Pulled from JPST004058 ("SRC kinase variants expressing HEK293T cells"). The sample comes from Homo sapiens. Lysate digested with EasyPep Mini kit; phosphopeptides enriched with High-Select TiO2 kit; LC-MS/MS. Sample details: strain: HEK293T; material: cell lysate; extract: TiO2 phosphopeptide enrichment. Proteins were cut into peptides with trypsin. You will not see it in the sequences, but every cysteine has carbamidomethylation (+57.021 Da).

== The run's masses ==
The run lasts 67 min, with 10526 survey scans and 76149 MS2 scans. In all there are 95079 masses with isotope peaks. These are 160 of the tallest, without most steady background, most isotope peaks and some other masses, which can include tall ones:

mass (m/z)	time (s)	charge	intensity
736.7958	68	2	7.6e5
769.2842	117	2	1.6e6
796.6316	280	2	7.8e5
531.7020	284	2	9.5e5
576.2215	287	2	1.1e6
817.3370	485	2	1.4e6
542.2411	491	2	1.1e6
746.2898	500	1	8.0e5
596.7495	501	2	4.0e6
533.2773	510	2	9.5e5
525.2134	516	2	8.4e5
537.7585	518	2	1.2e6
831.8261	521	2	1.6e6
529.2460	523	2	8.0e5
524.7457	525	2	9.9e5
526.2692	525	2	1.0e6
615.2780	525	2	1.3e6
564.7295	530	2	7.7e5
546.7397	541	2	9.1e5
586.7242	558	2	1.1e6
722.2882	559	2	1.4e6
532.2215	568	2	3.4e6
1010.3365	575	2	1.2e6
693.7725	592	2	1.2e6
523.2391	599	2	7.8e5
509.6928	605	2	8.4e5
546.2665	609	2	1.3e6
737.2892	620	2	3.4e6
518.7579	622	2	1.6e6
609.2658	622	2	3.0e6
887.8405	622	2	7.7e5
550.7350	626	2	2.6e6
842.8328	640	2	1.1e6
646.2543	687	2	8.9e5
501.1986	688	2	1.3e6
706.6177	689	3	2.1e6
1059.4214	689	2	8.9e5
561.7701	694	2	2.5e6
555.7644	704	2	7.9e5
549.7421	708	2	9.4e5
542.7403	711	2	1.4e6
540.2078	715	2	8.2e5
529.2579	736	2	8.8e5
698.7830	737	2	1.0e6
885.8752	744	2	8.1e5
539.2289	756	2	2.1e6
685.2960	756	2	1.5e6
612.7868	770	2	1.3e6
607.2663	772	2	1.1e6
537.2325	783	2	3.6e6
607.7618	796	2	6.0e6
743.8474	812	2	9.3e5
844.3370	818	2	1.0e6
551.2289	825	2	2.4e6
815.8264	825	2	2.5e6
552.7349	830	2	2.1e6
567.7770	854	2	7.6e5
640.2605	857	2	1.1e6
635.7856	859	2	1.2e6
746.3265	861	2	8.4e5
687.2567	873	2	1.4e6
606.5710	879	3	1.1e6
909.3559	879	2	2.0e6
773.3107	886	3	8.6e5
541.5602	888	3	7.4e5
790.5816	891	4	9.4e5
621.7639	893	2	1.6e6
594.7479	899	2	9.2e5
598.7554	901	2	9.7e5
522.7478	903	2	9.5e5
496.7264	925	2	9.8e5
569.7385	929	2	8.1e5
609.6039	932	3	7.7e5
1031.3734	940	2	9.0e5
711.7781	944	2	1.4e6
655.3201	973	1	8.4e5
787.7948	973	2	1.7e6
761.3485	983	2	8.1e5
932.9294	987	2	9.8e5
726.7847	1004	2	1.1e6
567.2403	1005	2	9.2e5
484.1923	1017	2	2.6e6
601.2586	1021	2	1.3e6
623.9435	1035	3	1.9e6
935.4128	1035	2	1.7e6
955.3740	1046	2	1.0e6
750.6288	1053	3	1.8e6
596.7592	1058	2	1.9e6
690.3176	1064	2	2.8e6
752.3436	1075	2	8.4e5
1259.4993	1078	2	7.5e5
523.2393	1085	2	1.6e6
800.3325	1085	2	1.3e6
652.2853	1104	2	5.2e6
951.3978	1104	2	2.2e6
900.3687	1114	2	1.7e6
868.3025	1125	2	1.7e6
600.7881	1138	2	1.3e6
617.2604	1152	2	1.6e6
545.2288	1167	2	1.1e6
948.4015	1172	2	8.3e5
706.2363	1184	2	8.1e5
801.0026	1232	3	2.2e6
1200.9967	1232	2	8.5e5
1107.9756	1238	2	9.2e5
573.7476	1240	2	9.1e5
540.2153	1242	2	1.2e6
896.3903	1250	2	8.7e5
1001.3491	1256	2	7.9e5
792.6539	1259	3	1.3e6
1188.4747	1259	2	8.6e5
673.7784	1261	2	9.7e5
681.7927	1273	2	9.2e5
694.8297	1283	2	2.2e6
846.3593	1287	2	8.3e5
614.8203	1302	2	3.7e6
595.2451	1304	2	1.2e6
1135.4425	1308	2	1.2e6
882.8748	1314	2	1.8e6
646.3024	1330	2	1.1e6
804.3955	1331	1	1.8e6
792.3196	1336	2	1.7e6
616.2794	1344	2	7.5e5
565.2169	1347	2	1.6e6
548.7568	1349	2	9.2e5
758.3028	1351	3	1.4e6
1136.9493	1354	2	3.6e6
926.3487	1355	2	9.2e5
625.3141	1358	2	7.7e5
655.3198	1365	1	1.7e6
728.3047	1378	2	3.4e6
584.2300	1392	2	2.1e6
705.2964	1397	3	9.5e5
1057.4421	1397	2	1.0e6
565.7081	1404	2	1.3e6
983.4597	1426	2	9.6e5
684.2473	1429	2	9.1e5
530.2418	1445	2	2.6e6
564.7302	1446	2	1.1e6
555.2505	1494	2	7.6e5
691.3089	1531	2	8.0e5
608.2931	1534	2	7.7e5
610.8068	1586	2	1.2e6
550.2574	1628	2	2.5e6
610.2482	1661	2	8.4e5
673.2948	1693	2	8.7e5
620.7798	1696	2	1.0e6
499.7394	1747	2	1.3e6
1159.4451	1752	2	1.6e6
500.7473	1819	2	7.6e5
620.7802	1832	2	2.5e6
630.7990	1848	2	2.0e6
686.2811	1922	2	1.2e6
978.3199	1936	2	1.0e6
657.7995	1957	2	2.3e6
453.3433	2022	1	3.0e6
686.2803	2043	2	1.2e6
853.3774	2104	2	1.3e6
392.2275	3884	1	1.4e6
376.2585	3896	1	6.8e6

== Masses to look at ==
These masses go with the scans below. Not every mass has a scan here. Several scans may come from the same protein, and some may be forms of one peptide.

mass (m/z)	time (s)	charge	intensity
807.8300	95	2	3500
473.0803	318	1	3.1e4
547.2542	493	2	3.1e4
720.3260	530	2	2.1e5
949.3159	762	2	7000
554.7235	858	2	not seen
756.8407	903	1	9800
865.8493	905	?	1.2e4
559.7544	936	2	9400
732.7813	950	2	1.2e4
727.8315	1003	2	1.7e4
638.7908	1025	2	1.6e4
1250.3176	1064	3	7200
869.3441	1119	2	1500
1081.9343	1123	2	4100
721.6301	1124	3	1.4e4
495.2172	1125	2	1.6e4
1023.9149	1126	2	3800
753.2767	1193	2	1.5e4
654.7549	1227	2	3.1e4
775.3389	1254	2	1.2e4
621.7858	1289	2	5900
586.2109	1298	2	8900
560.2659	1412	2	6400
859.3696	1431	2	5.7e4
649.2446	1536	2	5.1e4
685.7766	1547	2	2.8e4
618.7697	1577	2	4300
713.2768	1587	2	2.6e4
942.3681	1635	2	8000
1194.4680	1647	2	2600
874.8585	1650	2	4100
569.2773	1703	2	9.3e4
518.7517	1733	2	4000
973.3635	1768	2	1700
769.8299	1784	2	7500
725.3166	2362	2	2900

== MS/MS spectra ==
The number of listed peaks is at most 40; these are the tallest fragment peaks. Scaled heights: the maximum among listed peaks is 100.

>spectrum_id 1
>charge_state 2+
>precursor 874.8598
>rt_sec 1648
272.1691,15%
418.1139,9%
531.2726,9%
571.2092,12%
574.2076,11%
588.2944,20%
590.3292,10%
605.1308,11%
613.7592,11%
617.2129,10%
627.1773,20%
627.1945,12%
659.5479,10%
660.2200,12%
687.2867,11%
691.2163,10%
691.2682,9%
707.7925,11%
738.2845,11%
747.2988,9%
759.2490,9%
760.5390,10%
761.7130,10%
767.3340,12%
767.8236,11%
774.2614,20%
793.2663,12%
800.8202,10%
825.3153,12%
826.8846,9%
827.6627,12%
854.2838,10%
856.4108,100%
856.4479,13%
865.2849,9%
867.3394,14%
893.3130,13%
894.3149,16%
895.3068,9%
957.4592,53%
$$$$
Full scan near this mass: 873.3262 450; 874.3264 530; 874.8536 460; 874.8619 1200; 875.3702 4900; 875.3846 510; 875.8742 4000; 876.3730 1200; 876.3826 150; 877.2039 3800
Sequence: ESQY(+79.97)GFTPGNGQMPR
Reliability: leaning
Not ruled out: ES(+79.97)QYGFTPGNGQMPR [doubtful]
The doubt is over which residue is modified.
From: UDP-N-acetylglucosamine transferase subunit ALG13 (ALG13, Q9NP73)
Interpreted peaks for the first candidate:
272.17 → y2
531.27 → y4
588.29 → y5
627.18 → b5-H2O
856.41 → y8
893.31 → b7
957.46 → y9

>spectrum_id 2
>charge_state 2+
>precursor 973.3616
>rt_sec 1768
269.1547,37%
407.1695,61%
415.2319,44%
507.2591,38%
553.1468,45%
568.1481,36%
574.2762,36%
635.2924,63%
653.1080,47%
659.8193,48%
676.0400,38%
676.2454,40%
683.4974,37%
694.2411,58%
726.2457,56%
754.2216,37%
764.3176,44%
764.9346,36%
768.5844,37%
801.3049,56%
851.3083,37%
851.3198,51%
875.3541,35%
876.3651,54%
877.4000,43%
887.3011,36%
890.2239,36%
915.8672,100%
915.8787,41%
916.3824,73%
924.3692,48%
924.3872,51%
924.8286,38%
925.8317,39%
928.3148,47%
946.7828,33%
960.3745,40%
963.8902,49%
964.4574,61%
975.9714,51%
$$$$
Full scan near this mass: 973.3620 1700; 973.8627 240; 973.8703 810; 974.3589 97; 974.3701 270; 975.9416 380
Sequence: VFCVEEEDS(+79.97)ESS(+79.97)LQK
Reliability: tentative
Not ruled out: VFCVEEEDS(+79.97)ES(+79.97)SLQK [doubtful]; VFCVEEEDSES(+79.97)S(+79.97)LQK [doubtful]
The doubt is over which residue is modified.
From: Ribosomal RNA processing protein 1 homolog B (RRP1B, Q14684)
Interpreted peaks for the first candidate:
407.17 → b3
635.29 → b5
764.32 → b6
801.30 → y13-H3PO4(2+)
875.35 → b7-H2O
924.37 → parent-H3PO4(2+)

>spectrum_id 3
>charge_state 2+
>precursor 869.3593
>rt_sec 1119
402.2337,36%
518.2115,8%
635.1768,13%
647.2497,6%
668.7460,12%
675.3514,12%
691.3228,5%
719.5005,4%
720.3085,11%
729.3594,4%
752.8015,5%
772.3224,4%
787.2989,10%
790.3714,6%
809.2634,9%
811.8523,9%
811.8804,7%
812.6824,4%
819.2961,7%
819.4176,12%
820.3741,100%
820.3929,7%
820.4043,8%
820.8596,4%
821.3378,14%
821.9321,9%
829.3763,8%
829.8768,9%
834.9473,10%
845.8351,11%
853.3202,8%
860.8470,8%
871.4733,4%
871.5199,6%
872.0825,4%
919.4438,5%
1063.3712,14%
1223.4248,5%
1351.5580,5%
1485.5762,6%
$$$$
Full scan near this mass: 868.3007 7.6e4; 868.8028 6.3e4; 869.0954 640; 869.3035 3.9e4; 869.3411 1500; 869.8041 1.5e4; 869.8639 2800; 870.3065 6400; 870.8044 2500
Sequence: PRPS(+79.97)EGDEDCLPASK
Reliability: confident
From: Ribonuclease P protein subunit p30 (RPP30, P78346)
Interpreted peaks:
402.23 → y4
518.21 → b4
647.25 → b5
668.75 → b11(2+)
675.35 → y6
752.80 → b13(2+)
787.30 → b14-H2O(2+)
790.37 → y7
819.30 → b7
820.37 → parent-H3PO4(2+)
860.85 → parent-NH3(2+)
1063.37 → b9
1223.42 → b10

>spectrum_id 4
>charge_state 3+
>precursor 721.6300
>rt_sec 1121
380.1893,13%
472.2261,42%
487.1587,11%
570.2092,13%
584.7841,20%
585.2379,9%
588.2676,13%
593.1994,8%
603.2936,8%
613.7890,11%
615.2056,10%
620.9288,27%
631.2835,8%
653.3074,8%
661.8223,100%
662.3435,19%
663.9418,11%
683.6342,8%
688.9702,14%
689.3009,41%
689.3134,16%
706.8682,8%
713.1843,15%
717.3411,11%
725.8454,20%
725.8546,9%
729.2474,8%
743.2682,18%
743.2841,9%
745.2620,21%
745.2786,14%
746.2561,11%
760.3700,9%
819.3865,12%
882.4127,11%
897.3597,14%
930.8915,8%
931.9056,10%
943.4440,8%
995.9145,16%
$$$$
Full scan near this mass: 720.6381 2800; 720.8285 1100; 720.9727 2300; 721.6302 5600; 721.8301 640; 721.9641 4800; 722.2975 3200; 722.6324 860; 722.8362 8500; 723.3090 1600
Sequence: (+42.01)-MEGS(+79.97)GEQPGPQPQHPGDHR
Reliability: fairly confident
From: tRNA (adenine(58)-N(1))-methyltransferase non-catalytic subunit TRM6 (TRMT6, Q9UJA5)
Interpreted peaks:
472.23 → y8(2+)
584.78 → y10(2+)
615.21 → b6-H3PO4
620.93 → y17(3+)
653.31 → y12-NH3(2+)
661.82 → y12(2+)
663.94 → y18(3+)
688.97 → parent-H3PO4(3+)
713.18 → b6
717.34 → y13-NH3(2+)
725.85 → y13(2+)
743.27 → b7-H3PO4
930.89 → y17(2+)
943.44 → y8

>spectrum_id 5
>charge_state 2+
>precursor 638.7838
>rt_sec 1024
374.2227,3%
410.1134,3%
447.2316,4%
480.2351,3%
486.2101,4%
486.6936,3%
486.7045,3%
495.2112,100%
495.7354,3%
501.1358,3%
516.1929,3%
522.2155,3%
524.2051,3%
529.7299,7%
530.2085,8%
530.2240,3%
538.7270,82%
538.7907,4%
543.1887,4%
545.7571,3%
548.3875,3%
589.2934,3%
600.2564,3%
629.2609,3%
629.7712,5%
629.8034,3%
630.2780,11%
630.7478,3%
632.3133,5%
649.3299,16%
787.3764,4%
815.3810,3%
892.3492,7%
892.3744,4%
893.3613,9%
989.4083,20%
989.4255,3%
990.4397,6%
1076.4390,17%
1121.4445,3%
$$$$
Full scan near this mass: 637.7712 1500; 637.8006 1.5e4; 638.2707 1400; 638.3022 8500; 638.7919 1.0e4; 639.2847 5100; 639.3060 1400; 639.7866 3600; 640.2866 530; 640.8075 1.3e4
Sequence: SLSPY(+79.97)TTSANR
Reliability: confident
From: Metastasis-associated protein MTA2 (MTA2, O94776)
Interpreted peaks:
447.23 → y4
486.21 → y8-H2O(2+)
486.69 → y8-NH3(2+)
495.21 → y8(2+)
530.21 → y9-NH3(2+)
538.73 → y9(2+)
543.19 → internal PY(+79.97)TT
629.77 → parent-H2O(2+)
630.28 → parent-NH3(2+)
649.33 → y6
892.35 → y7
989.41 → y8
1076.44 → y9

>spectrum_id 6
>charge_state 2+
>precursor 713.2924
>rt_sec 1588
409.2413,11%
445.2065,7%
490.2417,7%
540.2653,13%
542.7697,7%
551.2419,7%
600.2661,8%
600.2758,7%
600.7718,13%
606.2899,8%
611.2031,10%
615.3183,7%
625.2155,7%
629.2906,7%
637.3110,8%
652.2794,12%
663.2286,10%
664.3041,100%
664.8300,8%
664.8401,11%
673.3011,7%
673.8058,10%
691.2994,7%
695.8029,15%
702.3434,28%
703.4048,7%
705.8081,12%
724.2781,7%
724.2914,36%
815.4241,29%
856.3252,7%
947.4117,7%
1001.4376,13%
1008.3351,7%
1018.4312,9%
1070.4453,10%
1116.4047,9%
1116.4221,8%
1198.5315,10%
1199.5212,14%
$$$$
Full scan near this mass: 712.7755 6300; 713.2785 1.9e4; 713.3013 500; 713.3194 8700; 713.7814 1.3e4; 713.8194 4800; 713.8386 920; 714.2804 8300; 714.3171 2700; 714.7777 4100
Sequence: KES(+79.97)YSVY(+79.97)VYK
Reliability: fairly confident
Not ruled out: KES(+79.97)Y(+79.97)SVYVYK [doubtful]
The doubt is over which residue is modified.
From: Histone H2B type F-S (H2BC12L, P57053) (or a close relative)
Interpreted peaks for the first candidate:
409.24 → y3
600.27 → y9-H3PO4(2+)
652.28 → y4
664.30 → parent-H3PO4(2+)
1001.44 → y7
1018.43 → b8-H3PO4
1070.45 → y8-H3PO4
1116.40 → b8
1199.52 → y9-H3PO4

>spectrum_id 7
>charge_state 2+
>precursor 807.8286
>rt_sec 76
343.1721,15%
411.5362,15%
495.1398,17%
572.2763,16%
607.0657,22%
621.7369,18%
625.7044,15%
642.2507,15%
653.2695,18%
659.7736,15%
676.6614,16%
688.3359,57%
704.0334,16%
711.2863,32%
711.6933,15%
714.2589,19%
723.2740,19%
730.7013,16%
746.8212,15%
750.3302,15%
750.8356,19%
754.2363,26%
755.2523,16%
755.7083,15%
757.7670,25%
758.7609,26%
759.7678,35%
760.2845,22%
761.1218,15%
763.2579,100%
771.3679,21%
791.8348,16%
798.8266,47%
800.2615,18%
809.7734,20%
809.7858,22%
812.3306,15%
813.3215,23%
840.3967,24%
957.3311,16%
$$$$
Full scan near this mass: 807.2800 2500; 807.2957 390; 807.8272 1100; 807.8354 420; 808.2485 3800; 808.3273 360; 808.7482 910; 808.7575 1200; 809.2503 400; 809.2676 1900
Sequence: QNSNSQST(+79.97)PGSSGQR
Reliability: tentative
Not ruled out: QNSNSQS(+79.97)TPGSSGQR [doubtful]
The doubt is over which residue is modified.
From: Nuclear envelope pore membrane protein POM 121 (POM121, Q96HA1) (or a close relative), if the peptide is right
Interpreted peaks for the first candidate:
343.17 → y3-NH3
642.25 → b6-NH3
688.34 → y7
771.37 → y8-H3PO4
798.83 → parent-H2O(2+)

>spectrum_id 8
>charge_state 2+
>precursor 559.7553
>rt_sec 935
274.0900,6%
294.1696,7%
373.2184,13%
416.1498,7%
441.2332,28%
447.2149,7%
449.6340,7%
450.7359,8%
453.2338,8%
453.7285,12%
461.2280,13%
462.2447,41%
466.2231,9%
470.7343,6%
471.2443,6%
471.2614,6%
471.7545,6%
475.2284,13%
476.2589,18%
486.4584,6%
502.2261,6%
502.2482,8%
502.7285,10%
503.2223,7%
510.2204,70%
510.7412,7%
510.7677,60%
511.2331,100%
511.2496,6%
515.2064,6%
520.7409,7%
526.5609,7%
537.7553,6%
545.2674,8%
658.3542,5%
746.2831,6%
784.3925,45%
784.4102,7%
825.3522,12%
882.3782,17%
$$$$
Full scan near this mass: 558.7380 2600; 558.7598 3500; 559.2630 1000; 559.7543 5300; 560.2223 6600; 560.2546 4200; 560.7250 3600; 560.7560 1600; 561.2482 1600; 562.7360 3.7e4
Sequence: VHGS(+79.97)LGDTPR
Reliability: confident
From: Histone-lysine N-methyltransferase EHMT2 (EHMT2, Q96KQ7)
Interpreted peaks:
373.22 → y3
461.23 → y9-H3PO4(2+)
476.26 → b5-H3PO4
510.22 → y9(2+)
510.77 → parent-H3PO4(2+)
545.27 → y5
658.35 → y6
746.28 → b7
784.39 → y8-H3PO4
825.35 → y7
882.38 → y8

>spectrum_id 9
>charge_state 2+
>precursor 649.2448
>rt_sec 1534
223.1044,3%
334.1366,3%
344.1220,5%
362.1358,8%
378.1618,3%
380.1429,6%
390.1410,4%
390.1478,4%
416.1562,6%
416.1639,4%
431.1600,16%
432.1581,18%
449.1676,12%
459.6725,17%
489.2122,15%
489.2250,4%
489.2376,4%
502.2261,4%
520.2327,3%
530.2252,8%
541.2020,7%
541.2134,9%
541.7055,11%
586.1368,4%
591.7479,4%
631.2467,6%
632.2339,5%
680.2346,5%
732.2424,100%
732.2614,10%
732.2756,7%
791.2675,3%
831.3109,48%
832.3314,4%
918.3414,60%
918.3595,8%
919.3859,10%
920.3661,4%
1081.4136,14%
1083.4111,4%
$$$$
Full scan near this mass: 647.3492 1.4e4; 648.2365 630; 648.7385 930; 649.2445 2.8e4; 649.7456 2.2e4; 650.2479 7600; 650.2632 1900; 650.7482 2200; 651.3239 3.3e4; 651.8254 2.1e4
Sequence: ESYSVY(+79.97)VY(+79.97)K
Reliability: confident
From: Histone H2B type F-S (H2BC12L, P57053) (or a close relative)
Interpreted peaks:
362.14 → b3-H2O
380.14 → b3
390.14 → y2
416.16 → y5(2+)
449.17 → b4-H2O
459.67 → y6(2+)
489.21 → y3
541.20 → y7(2+)
586.14 → internal Y(+79.97)VY(+79.97)
732.24 → y4
791.27 → b6-H2O
831.31 → y5
918.34 → y6
1081.41 → y7

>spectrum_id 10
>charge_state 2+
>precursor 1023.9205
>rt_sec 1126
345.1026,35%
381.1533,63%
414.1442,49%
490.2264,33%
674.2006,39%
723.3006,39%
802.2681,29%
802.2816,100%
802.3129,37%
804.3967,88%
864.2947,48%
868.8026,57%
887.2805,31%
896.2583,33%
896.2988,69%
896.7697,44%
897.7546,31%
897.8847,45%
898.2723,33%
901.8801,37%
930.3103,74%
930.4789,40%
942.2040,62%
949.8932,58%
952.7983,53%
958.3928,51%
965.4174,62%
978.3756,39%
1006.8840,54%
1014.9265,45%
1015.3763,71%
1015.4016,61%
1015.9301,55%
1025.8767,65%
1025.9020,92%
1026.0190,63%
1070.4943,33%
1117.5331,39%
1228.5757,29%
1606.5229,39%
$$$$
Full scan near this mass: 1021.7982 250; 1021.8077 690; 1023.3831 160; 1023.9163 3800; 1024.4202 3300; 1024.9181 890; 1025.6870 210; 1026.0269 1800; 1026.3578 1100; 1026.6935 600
Sequence: MNGQY(+79.97)QQPTDSLNNDNK
Reliability: fairly confident
From: Ubiquitin carboxyl-terminal hydrolase 22 (USP22, Q9UPT9)
Interpreted peaks:
414.14 → b4-NH3
490.23 → y4
674.20 → b5
802.27 → b6
804.40 → y7
930.31 → b7
949.89 → y16-NH3(2+)
958.39 → y16(2+)
1014.93 → parent-H2O(2+)
1015.40 → parent-NH3(2+)
1117.53 → y10

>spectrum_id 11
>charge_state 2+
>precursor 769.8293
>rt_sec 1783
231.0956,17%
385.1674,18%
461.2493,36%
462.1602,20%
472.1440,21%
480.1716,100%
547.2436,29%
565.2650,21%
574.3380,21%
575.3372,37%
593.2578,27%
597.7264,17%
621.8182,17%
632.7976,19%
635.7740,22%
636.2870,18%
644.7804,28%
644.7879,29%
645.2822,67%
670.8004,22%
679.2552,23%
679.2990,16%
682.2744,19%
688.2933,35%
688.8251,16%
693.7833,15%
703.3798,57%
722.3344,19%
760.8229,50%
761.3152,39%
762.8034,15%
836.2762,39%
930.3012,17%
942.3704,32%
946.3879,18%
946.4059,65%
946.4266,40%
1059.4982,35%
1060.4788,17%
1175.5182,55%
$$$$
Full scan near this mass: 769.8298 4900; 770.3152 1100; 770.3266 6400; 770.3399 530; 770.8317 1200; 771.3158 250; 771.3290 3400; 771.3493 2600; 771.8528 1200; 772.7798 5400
Sequence: YSNDLY(+79.97)ELQASR
Reliability: confident
From: Host cell factor 1 (HCFC1, P51610)
Interpreted peaks:
461.25 → y4
462.16 → b4-H2O
480.17 → b4
565.27 → a5
574.34 → y5
593.26 → b5
635.77 → y10-H2O(2+)
644.78 → y10(2+)
679.30 → y11-H2O(2+)
688.29 → y11(2+)
703.38 → y6
760.82 → parent-H2O(2+)
761.32 → parent-NH3(2+)
836.28 → b6
946.41 → y7
1059.50 → y8

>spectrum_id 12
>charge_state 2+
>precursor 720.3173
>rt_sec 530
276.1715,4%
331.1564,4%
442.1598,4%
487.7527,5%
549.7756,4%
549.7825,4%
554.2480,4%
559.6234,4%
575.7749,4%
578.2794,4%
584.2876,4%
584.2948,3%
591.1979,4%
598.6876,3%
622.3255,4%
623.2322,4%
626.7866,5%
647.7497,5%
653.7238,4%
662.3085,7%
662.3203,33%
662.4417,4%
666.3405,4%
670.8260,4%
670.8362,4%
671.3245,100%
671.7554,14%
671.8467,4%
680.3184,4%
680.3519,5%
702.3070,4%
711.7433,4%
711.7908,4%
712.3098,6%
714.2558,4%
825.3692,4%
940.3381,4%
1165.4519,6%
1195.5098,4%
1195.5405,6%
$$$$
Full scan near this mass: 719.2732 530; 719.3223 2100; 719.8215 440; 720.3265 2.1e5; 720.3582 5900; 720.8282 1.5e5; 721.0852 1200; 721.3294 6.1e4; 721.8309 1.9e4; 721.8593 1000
Sequence: SSS(+79.97)SERPEPQQK
Reliability: leaning
Not ruled out: S(+79.97)SSSERPEPQQK [doubtful]; SS(+79.97)SSERPEPQQK [doubtful]; SSSS(+79.97)ERPEPQQK [doubtful]
The doubt is over which residue is modified.
From: SRSF protein kinase 2 (SRPK2, P78362)
Interpreted peaks for the first candidate:
549.78 → y9(2+)
584.29 → y10-H3PO4(2+)
671.32 → parent-H3PO4(2+)
711.79 → parent-NH3(2+)
714.26 → b6
940.34 → b8
1165.45 → b10
1195.54 → b11-H3PO4

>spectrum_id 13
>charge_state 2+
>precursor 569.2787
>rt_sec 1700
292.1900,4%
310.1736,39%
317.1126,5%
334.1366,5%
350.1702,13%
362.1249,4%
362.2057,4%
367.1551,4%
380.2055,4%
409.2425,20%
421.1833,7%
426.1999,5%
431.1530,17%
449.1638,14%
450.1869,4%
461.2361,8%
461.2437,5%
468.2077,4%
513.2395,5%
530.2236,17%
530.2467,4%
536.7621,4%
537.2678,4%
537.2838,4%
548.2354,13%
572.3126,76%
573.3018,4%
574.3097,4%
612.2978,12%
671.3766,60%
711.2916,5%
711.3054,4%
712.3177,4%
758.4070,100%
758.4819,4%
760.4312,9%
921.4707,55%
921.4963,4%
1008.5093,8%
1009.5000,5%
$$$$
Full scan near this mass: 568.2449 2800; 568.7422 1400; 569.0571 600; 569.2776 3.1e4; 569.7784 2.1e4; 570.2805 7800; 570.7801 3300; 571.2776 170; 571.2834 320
Relative to scan 9, the neutral mass is about 159.93 Da lighter. Moved by the same mass, divided by the ion's charge: scan 9's y4 to 572.31, y5 to 671.38, y6 to 758.41, y7 to 921.47, y7(2+) to 461.24.
Sequence: ESYSVYVYK
Reliability: confident
From: Histone H2B type F-S (H2BC12L, P57053) (or a close relative)
Interpreted peaks:
310.17 → y2
350.17 → internal YSV
362.21 → internal VYV
409.24 → y3
426.20 → internal YVY
449.16 → b4-H2O
461.24 → y7(2+)
548.24 → b5-H2O
572.31 → y4
671.38 → y5
711.29 → b6-H2O
758.41 → y6
921.47 → y7
1008.51 → y8

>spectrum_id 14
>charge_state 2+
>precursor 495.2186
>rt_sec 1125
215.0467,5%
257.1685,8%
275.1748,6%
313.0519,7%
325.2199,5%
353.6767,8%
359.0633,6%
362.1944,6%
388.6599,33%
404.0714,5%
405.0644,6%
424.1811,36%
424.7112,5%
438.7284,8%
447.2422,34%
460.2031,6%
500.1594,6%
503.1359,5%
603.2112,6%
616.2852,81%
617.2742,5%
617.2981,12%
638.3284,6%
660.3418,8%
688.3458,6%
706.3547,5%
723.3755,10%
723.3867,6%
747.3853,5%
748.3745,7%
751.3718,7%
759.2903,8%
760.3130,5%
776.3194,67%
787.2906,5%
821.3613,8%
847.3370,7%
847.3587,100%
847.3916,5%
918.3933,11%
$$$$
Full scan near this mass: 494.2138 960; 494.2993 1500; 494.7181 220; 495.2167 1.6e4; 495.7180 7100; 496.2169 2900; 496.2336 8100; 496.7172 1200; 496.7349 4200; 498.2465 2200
Sequence: AAACY(+79.97)VVR
Reliability: confident
From: Zinc finger and BTB domain-containing protein 11 (ZBTB11, O95625)
Interpreted peaks:
388.66 → y5(2+)
404.07 → internal CY(+79.97)
424.18 → y6(2+)
503.14 → internal CY(+79.97)V
616.29 → y4
759.29 → y5-NH3
776.32 → y5
847.36 → y6
918.39 → y7

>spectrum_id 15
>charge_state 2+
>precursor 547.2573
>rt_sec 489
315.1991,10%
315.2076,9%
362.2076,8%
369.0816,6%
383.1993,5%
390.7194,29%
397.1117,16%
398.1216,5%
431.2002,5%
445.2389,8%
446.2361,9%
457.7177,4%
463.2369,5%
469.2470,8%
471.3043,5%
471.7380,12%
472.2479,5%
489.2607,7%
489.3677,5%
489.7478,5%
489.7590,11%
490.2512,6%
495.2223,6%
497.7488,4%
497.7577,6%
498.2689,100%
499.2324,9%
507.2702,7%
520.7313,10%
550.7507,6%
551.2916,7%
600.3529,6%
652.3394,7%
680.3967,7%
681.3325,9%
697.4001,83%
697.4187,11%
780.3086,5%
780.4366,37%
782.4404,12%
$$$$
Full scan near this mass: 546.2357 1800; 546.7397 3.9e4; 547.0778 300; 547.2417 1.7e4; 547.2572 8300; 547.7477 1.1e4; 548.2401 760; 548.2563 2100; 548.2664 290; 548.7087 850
Sequence: SQT(+79.97)PERPAK
Reliability: fairly confident
From: Nuclear envelope pore membrane protein POM 121 (POM121, Q96HA1) (or a close relative)
Interpreted peaks:
315.20 → y3
390.72 → y7-H3PO4(2+)
397.11 → b3
431.20 → y7-NH3(2+)
471.30 → y4
495.22 → y8-NH3(2+)
498.27 → parent-H3PO4(2+)
551.29 → internal PERPA
600.35 → y5
681.33 → b6-H3PO4
697.40 → y6
780.44 → y7-H3PO4

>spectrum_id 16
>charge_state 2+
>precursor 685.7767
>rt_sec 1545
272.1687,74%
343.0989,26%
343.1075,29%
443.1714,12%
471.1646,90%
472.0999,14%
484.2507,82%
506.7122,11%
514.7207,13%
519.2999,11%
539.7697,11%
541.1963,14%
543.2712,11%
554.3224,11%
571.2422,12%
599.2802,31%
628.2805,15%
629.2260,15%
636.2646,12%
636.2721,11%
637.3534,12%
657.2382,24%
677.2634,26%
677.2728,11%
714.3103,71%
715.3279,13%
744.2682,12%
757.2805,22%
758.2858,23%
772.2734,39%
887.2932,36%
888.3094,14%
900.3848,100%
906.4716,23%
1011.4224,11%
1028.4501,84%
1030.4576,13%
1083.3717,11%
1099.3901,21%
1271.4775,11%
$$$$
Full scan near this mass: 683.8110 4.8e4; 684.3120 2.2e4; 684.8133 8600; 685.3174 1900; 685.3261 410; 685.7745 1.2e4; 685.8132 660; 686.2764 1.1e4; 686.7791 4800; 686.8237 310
Sequence: VY(+79.97)QWDDPDPR
Reliability: confident
From: Fatty acid synthase (FASN, P49327)
Interpreted peaks:
272.17 → y2
343.11 → b2
443.17 → a3
471.16 → b3
484.25 → y4
514.72 → y8(2+)
599.28 → y5
657.24 → b4
677.26 → parent-NH3(2+)
714.31 → y6
772.27 → b5
887.29 → b6
900.38 → y7
1011.42 → y8-NH3
1028.45 → y8
1099.39 → b8
1271.48 → y9

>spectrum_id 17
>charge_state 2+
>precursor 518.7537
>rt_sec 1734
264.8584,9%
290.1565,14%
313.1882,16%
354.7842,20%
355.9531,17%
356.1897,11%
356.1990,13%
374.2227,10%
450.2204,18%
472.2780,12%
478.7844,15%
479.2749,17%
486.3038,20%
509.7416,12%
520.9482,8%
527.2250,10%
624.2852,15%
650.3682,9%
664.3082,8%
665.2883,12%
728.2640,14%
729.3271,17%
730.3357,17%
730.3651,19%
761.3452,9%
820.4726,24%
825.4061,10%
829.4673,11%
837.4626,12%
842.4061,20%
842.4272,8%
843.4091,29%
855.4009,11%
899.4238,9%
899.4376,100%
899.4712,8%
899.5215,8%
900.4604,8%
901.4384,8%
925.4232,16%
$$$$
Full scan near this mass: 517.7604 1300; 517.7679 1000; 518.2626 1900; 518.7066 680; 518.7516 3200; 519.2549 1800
Sequence: HGLY(+79.97)LPTR
Reliability: confident
From: Fatty acid synthase (FASN, P49327)
Interpreted peaks:
290.16 → b3-H2O
356.19 → y3-NH3
450.22 → y7(2+)
486.30 → y4
509.74 → parent-H2O(2+)
527.23 → internal GLY(+79.97)L
729.33 → y5
761.35 → b6
825.41 → y6-NH3
842.43 → y6
899.44 → y7

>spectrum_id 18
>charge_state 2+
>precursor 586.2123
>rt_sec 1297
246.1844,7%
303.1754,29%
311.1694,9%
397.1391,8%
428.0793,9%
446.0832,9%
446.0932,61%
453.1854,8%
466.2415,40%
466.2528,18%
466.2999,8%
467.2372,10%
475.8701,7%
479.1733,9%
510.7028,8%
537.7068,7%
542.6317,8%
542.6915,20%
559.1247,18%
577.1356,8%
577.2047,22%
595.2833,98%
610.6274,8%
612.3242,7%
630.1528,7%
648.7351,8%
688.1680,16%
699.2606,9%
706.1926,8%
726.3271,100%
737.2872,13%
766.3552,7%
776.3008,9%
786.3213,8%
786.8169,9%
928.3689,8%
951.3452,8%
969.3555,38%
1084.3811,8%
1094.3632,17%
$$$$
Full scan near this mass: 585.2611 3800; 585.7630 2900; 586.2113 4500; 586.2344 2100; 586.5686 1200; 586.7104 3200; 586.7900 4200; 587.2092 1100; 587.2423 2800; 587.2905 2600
Sequence: SDY(+79.97)MEYAGR
Reliability: confident
From: UDP-N-acetylglucosamine transferase subunit ALG13 (ALG13, Q9NP73)
Interpreted peaks:
303.18 → y3
428.08 → b3-H2O
446.09 → b3
466.24 → y4
542.69 → y8(2+)
559.12 → b4-H2O
577.14 → b4
577.20 → parent-H2O(2+)
595.28 → y5
688.17 → b5-H2O
706.19 → b5
726.33 → y6
951.35 → y7-H2O
969.36 → y7
1084.38 → y8

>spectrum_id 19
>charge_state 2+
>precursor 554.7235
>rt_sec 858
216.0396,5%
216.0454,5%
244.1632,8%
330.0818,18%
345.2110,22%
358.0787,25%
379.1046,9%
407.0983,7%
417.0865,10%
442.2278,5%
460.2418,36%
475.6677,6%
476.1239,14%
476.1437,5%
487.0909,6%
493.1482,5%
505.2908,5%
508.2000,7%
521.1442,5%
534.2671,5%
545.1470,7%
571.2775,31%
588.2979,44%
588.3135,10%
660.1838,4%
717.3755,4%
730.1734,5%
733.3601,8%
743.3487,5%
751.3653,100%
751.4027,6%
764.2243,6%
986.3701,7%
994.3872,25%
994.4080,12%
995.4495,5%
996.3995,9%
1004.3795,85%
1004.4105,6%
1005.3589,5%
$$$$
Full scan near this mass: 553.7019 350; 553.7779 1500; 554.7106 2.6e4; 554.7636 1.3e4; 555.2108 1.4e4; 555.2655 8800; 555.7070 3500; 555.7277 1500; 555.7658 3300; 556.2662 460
Sequence: NY(+79.97)YQDTPK
Reliability: confident
From: Nucleolar protein 16 (NOP16, Q9Y3C1)
Interpreted peaks:
216.04 → Imm-Y(ph)
244.16 → y2
330.08 → a2
345.21 → y3
358.08 → b2
379.10 → internal Y(+79.97)Y-CO
407.10 → internal Y(+79.97)Y
442.23 → y4-H2O
460.24 → y4
493.15 → a3
508.20 → internal YQDT
521.14 → b3
571.28 → y5-NH3
588.30 → y5
733.36 → y6-H2O
751.37 → y6
764.22 → b5
994.39 → y7

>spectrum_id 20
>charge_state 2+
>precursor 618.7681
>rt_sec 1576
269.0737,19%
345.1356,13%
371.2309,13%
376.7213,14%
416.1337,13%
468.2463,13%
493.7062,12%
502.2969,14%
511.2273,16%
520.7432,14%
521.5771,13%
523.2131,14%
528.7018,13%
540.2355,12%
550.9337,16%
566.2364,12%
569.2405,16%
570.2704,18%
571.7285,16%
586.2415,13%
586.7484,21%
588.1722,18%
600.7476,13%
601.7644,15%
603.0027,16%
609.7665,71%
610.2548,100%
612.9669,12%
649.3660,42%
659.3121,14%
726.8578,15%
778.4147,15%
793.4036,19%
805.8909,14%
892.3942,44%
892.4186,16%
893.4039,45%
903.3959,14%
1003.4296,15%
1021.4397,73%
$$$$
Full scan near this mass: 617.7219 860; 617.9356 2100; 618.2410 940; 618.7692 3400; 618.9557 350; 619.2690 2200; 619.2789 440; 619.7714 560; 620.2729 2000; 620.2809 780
Sequence: NTEY(+79.97)FNQLK
Reliability: confident
From: Cytosolic 5'-nucleotidase 3A (NT5C3A, Q9H0P0)
Interpreted peaks:
345.14 → b3
371.23 → y3-NH3
502.30 → y4
511.23 → y7(2+)
588.17 → b4
609.77 → parent-H2O(2+)
610.25 → parent-NH3(2+)
649.37 → y5
892.39 → y6
893.40 → y6 isotope
1003.43 → y7-H2O
1021.44 → y7

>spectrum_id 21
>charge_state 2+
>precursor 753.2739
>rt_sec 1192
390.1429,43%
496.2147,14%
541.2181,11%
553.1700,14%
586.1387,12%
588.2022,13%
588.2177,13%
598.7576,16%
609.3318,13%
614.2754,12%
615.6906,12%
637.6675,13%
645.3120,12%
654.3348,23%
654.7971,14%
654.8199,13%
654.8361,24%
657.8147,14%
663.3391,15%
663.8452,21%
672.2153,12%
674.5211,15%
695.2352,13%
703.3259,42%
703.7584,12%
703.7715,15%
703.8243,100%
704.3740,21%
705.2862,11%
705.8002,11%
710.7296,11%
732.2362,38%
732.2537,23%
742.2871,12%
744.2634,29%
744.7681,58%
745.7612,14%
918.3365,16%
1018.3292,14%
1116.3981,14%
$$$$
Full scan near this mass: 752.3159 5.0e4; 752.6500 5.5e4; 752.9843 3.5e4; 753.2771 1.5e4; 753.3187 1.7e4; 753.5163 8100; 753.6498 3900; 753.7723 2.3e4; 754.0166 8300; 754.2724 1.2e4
Sequence: no peptide assigned

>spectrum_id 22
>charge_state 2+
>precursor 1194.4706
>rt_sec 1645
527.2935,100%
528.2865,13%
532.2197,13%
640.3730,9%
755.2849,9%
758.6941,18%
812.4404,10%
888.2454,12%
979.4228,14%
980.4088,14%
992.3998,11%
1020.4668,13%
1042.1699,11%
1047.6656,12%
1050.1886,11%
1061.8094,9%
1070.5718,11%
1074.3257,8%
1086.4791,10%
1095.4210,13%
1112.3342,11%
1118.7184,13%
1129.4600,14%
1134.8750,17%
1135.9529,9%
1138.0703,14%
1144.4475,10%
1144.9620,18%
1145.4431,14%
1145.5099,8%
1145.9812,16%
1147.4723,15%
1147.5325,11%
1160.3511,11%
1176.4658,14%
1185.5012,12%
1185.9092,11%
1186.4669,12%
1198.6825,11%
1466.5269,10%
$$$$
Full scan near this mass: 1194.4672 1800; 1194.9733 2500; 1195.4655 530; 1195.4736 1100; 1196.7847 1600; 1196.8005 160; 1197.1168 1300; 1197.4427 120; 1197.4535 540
Sequence: SNCLGTDEDSQDSS(+79.97)DGIPSAPR
Reliability: tentative
Not ruled out: SNCLGTDEDSQDS(+79.97)SDGIPSAPR [doubtful]
The doubt is over which residue is modified.
From: Histone acetyltransferase KAT5 (KAT5, Q92993), if the peptide is right
Interpreted peaks for the first candidate:
527.29 → y5
532.22 → b5
640.37 → y6
812.44 → y8
979.42 → y9

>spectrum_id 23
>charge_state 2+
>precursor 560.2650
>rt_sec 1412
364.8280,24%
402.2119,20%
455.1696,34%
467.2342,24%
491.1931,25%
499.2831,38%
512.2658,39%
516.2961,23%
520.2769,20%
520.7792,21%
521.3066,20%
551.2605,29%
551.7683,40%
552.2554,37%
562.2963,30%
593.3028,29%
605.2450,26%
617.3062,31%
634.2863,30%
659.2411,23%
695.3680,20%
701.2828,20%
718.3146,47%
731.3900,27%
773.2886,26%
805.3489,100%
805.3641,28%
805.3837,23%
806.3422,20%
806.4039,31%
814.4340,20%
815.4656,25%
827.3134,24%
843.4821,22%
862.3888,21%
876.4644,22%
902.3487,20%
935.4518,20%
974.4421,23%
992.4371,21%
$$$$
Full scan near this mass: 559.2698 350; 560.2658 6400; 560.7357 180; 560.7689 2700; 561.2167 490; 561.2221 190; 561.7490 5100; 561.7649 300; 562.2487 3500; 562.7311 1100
Sequence: KWSLNTY(+79.97)K
Reliability: fairly confident
From: Arfaptin-1 (ARFIP1, P53367)
Interpreted peaks:
402.21 → b3
491.19 → y3
551.26 → parent-H2O(2+)
605.25 → y4
701.28 → y5-NH3
718.31 → y5
805.35 → y6

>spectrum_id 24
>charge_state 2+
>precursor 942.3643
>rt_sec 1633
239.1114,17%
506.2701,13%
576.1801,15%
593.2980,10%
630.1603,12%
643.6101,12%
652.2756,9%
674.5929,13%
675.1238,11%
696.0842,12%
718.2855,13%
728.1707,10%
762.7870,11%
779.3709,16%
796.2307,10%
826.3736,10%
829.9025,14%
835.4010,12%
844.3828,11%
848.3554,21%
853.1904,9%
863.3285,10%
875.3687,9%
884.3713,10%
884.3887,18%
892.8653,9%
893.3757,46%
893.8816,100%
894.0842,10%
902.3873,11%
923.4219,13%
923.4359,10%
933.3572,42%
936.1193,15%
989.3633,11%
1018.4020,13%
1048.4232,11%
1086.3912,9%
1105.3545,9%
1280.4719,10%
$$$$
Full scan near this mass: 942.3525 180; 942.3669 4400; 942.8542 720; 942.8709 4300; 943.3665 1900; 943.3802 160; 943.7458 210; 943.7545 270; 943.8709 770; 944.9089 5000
Sequence: THS(+79.97)TS(+79.97)SSLGSGESPFSR
Reliability: doubtful
Not ruled out: THST(+79.97)S(+79.97)SSLGSGESPFSR [doubtful]; THS(+79.97)TSSS(+79.97)LGSGESPFSR [doubtful]; THS(+79.97)TSS(+79.97)SLGSGESPFSR [doubtful]
The doubt is over which residue is modified.
From: Protein NDRG3 (NDRG3, Q9UGV2), if the peptide is right
Interpreted peaks for the first candidate:
239.11 → b2
506.27 → y4
576.18 → b5-H3PO4
593.30 → y5
779.37 → y7
863.33 → b8-H3PO4
893.38 → parent-H3PO4(2+)
923.42 → y9
933.36 → parent-H2O(2+)
1105.35 → b10
1280.47 → b13-H3PO4

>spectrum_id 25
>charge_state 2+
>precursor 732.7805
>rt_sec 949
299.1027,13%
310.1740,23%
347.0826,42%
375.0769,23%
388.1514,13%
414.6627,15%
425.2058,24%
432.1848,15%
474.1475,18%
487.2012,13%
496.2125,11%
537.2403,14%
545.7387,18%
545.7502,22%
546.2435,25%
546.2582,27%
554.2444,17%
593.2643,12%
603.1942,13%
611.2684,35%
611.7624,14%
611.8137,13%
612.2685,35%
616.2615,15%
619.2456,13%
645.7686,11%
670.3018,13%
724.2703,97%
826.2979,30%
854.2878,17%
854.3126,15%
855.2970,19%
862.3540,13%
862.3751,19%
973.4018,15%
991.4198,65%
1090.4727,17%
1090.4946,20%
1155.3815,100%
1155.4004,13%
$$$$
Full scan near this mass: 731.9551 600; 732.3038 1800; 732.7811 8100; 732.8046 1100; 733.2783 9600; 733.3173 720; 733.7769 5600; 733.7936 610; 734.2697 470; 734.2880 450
Sequence: Y(+79.97)MVENHGEDYK
Reliability: confident
From: Nucleolar protein 16 (NOP16, Q9Y3C1)
Interpreted peaks:
310.17 → y2
347.08 → a2
375.08 → b2
425.21 → y3
474.15 → b3
487.20 → y8-H2O(2+)
496.21 → y8(2+)
537.24 → y9-NH3(2+)
545.74 → y9(2+)
554.24 → y4
593.26 → y5-H2O
603.19 → b4
611.27 → y5
724.27 → parent-NH3(2+)
826.30 → a6
854.29 → b6
862.38 → y7
973.40 → y8-H2O
991.42 → y8
1090.47 → y9
1155.38 → b9

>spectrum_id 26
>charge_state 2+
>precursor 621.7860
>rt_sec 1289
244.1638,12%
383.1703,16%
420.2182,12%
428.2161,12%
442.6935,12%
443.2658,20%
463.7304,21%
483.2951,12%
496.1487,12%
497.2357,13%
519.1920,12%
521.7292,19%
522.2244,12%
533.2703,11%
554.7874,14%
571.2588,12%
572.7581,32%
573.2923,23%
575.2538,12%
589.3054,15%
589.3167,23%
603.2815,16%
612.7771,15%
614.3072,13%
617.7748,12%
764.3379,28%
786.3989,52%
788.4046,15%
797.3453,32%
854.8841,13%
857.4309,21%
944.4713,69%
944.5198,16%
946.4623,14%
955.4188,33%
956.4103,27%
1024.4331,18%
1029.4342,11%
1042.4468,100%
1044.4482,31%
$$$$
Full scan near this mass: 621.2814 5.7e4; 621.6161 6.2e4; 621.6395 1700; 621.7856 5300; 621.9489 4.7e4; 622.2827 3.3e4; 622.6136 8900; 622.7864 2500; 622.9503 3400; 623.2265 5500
Sequence: TVSASS(+79.97)TGDLPK
Reliability: leaning
Not ruled out: TVSASST(+79.97)GDLPK [doubtful]
The doubt is over which residue is modified.
From: SRSF protein kinase 2 (SRPK2, P78362)
Interpreted peaks for the first candidate:
244.16 → y2
428.22 → b5-H2O
442.69 → y8(2+)
521.73 → y10(2+)
571.26 → y11(2+)
612.78 → parent-H2O(2+)
786.40 → y8-H3PO4
797.35 → y7
857.43 → y9-H3PO4
944.47 → y10-H3PO4
955.42 → y9
1024.43 → y10-H2O
1042.45 → y10

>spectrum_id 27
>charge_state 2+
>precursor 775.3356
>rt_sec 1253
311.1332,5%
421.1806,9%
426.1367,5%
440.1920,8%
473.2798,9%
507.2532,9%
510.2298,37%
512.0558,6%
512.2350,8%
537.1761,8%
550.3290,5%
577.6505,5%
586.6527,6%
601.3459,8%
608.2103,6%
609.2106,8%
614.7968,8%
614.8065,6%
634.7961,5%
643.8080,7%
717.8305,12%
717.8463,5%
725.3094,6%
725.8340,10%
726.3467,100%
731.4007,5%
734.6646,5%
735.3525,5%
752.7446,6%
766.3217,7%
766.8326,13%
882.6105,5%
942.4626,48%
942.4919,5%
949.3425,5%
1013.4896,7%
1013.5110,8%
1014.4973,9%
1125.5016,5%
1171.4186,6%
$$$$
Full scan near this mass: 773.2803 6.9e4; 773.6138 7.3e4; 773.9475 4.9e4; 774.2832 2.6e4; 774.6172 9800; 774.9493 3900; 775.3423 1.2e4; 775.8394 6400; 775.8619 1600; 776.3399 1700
Sequence: S(+79.97)PGSQAPDEGAGGALR
Reliability: leaning
Not ruled out: SPGS(+79.97)QAPDEGAGGALR [doubtful]
The doubt is over which residue is modified.
From: Zinc finger protein GLI4 (GLI4, P10075)
Interpreted peaks for the first candidate:
311.13 → b4-H3PO4
473.28 → y5
507.25 → y11(2+)
510.23 → b6-H3PO4
537.18 → b5
601.35 → y7
608.21 → b6
614.80 → y13(2+)
634.80 → y14-NH3(2+)
726.35 → parent-H3PO4(2+)
766.32 → parent-H2O(2+)
766.83 → parent-NH3(2+)
942.46 → y10
949.34 → b9
1013.51 → y11

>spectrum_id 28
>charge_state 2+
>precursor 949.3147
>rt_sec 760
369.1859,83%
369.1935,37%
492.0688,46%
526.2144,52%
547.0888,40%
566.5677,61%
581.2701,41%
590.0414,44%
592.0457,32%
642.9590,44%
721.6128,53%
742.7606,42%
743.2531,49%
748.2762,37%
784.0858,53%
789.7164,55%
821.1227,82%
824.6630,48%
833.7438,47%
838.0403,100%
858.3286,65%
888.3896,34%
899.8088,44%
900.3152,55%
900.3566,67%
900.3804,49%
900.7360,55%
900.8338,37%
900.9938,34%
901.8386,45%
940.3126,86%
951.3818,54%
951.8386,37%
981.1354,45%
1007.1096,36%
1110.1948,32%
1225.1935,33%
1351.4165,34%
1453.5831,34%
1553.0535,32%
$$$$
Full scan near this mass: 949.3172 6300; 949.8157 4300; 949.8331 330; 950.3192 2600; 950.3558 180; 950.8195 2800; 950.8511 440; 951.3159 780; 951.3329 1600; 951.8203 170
Sequence: RPDPDS(+79.97)DEDEDY(+79.97)ER
Reliability: fairly confident
From: Splicing factor 45 (RBM17, Q96I25)
Interpreted peaks:
369.19 → b3
581.27 → b5
748.28 → b6
900.32 → parent-H3PO4(2+)
940.31 → parent-H2O(2+)
1351.42 → b11

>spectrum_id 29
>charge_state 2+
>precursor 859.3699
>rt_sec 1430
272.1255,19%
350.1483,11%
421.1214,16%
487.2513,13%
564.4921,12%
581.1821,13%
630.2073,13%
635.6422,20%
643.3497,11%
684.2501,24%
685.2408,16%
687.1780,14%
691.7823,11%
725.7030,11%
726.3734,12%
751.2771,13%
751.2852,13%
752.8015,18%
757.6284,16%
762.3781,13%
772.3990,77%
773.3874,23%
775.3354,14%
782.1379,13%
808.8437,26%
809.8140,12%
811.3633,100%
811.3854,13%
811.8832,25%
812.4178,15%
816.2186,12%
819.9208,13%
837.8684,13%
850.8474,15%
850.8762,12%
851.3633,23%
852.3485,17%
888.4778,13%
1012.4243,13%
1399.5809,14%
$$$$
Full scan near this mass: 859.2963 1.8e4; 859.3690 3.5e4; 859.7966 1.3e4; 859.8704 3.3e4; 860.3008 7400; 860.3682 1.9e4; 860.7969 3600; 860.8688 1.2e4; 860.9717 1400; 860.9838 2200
Sequence: TPMYGSQT(+79.97)PLQDGSR
Reliability: doubtful
Not ruled out: TPMY(+79.97)GSQTPLQDGSR [doubtful]; TPMYGS(+79.97)QTPLQDGSR [doubtful]
The doubt is over which residue is modified.
From: Transcription elongation factor SPT5 (SUPT5H, O00267), if the peptide is right
Interpreted peaks for the first candidate:
772.40 → y7
808.84 → y14(2+)
850.85 → parent-NH3(2+)
1399.58 → b12

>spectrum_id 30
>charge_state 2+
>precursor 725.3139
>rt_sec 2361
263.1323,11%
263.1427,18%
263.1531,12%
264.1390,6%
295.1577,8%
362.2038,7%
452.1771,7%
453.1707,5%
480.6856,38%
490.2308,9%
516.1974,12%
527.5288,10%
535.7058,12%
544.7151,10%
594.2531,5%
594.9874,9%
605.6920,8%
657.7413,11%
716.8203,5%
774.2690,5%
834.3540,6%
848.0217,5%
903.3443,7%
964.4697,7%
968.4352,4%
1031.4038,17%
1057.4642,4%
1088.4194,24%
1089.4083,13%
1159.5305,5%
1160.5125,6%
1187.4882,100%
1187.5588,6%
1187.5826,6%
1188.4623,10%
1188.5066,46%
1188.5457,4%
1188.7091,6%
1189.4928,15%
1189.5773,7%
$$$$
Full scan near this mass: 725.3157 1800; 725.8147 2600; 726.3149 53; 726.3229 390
Sequence: RAY(+79.97)ETMAGAGVPF
Reliability: tentative
From: Metastasis-associated protein MTA2 (MTA2, O94776), if the peptide is right
Interpreted peaks:
263.14 → y2
362.20 → y3
452.18 → b7(2+)
453.17 → b3-H2O
480.69 → b8(2+)
516.20 → b9(2+)
535.71 → b10-H2O(2+)
544.72 → b10(2+)
594.25 → b11(2+)
903.34 → b7
1031.40 → b9
1088.42 → b10
1187.49 → b11

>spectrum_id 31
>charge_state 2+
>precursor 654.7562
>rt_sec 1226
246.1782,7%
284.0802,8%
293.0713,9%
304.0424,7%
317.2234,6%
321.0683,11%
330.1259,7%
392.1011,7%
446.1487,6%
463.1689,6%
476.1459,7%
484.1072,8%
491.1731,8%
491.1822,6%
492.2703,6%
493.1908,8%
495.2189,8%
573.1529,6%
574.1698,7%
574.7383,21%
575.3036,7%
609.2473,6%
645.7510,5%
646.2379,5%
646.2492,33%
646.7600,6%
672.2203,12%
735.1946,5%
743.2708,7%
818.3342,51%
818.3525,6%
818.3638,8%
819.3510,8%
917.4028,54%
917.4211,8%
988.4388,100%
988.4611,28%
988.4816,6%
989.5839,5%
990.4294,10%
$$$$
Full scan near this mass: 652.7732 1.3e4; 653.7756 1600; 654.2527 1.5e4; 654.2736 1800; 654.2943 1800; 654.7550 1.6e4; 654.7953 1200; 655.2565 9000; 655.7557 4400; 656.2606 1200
Sequence: CCAVY(+79.97)EEAVK
Reliability: confident
From: U3 small nucleolar RNA-associated protein 6 homolog (UTP6, Q9NYH9)
Interpreted peaks:
246.18 → y2
293.07 → a2
321.07 → b2
392.10 → b3
491.17 → b4
574.17 → internal CAVY(+79.97)
574.74 → y9(2+)
575.30 → y5
645.75 → parent-H2O(2+)
646.24 → parent-NH3(2+)
818.33 → y6
917.40 → y7
988.44 → y8

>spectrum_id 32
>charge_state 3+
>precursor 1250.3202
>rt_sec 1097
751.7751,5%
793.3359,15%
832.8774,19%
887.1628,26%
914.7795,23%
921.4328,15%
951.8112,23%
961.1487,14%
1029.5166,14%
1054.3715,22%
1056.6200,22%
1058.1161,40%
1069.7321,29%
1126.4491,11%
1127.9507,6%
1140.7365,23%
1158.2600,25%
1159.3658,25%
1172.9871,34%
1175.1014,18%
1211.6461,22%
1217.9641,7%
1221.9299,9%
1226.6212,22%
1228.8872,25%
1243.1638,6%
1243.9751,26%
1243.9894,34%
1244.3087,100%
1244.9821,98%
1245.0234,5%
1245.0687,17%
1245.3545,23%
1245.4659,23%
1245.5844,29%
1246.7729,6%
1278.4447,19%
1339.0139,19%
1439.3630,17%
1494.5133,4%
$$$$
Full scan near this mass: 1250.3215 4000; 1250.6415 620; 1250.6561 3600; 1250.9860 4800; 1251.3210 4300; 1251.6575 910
Sequence: no peptide assigned

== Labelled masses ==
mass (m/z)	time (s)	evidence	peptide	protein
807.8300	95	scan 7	QNSNSQST(+79.97)PGSSGQR (uncertain)	POM121 (or a close relative), if the peptide is right
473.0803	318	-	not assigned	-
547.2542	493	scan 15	SQT(+79.97)PERPAK	POM121 (or a close relative)
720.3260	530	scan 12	SSS(+79.97)SERPEPQQK (site uncertain)	SRPK2
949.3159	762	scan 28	RPDPDS(+79.97)DEDEDY(+79.97)ER	RBM17
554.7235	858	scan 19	NY(+79.97)YQDTPK	NOP16
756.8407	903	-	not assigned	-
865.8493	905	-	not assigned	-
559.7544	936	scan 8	VHGS(+79.97)LGDTPR	EHMT2
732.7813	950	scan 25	Y(+79.97)MVENHGEDYK	NOP16
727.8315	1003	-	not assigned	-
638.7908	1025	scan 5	SLSPY(+79.97)TTSANR	MTA2
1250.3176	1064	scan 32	not assigned	-
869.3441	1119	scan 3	PRPS(+79.97)EGDEDCLPASK	RPP30
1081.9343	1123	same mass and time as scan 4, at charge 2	(+42.01)-MEGS(+79.97)GEQPGPQPQHPGDHR	TRMT6
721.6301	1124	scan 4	(+42.01)-MEGS(+79.97)GEQPGPQPQHPGDHR	TRMT6
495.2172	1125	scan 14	AAACY(+79.97)VVR	ZBTB11
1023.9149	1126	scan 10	MNGQY(+79.97)QQPTDSLNNDNK	USP22
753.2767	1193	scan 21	not assigned	-
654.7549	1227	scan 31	CCAVY(+79.97)EEAVK	UTP6
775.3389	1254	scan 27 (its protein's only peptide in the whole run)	S(+79.97)PGSQAPDEGAGGALR (site uncertain)	GLI4 (rests on one peptide)
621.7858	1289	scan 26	TVSASS(+79.97)TGDLPK (site uncertain)	SRPK2
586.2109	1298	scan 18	SDY(+79.97)MEYAGR	ALG13
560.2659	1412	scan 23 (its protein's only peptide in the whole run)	KWSLNTY(+79.97)K	ARFIP1 (rests on one peptide)
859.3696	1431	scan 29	TPMYGSQT(+79.97)PLQDGSR (only a guess)	SUPT5H, if the peptide is right
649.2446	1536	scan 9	ESYSVY(+79.97)VY(+79.97)K	H2BC12L (or a close relative)
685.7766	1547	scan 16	VY(+79.97)QWDDPDPR	FASN
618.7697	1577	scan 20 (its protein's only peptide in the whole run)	NTEY(+79.97)FNQLK	NT5C3A (rests on one peptide)
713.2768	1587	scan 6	KES(+79.97)YSVY(+79.97)VYK (site uncertain)	H2BC12L (or a close relative)
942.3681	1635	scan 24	THS(+79.97)TS(+79.97)SSLGSGESPFSR (only a guess)	NDRG3, if the peptide is right
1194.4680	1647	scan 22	SNCLGTDEDSQDSS(+79.97)DGIPSAPR (only a guess)	KAT5, if the peptide is right
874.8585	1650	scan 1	ESQY(+79.97)GFTPGNGQMPR (site uncertain)	ALG13
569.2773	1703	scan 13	ESYSVYVYK	H2BC12L (or a close relative)
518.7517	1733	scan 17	HGLY(+79.97)LPTR	FASN
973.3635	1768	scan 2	VFCVEEEDS(+79.97)ESS(+79.97)LQK (site uncertain)	RRP1B
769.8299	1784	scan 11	YSNDLY(+79.97)ELQASR	HCFC1
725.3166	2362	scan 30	RAY(+79.97)ETMAGAGVPF (only a guess)	MTA2, if the peptide is right

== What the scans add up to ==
- Scans 1 and 18: 2 peptides of UDP-N-acetylglucosamine transferase subunit ALG13 (ALG13, Q9NP73). These scans cover residues 483-491 and 712-726 of its 1137 residues.
- Scans 6, 9 and 13: 2 peptides of Histone H2B type F-S (H2BC12L, P57053). These scans cover residues 35-44 of its 126 residues. Each could also come from a close relative.
- Scans 12 and 26: 2 peptides of SRSF protein kinase 2 (SRPK2, P78362). These scans cover residues 8-19 and 492-503 of its 688 residues.
- Scans 16 and 17: 2 peptides of Fatty acid synthase (FASN, P49327). These scans cover residues 958-967 and 1044-1051 of its 2511 residues.
- Scans 19 and 25: 2 peptides of Nucleolar protein 16 (NOP16, Q9Y3C1). These scans cover residues 121-131 and 139-146 of its 178 residues.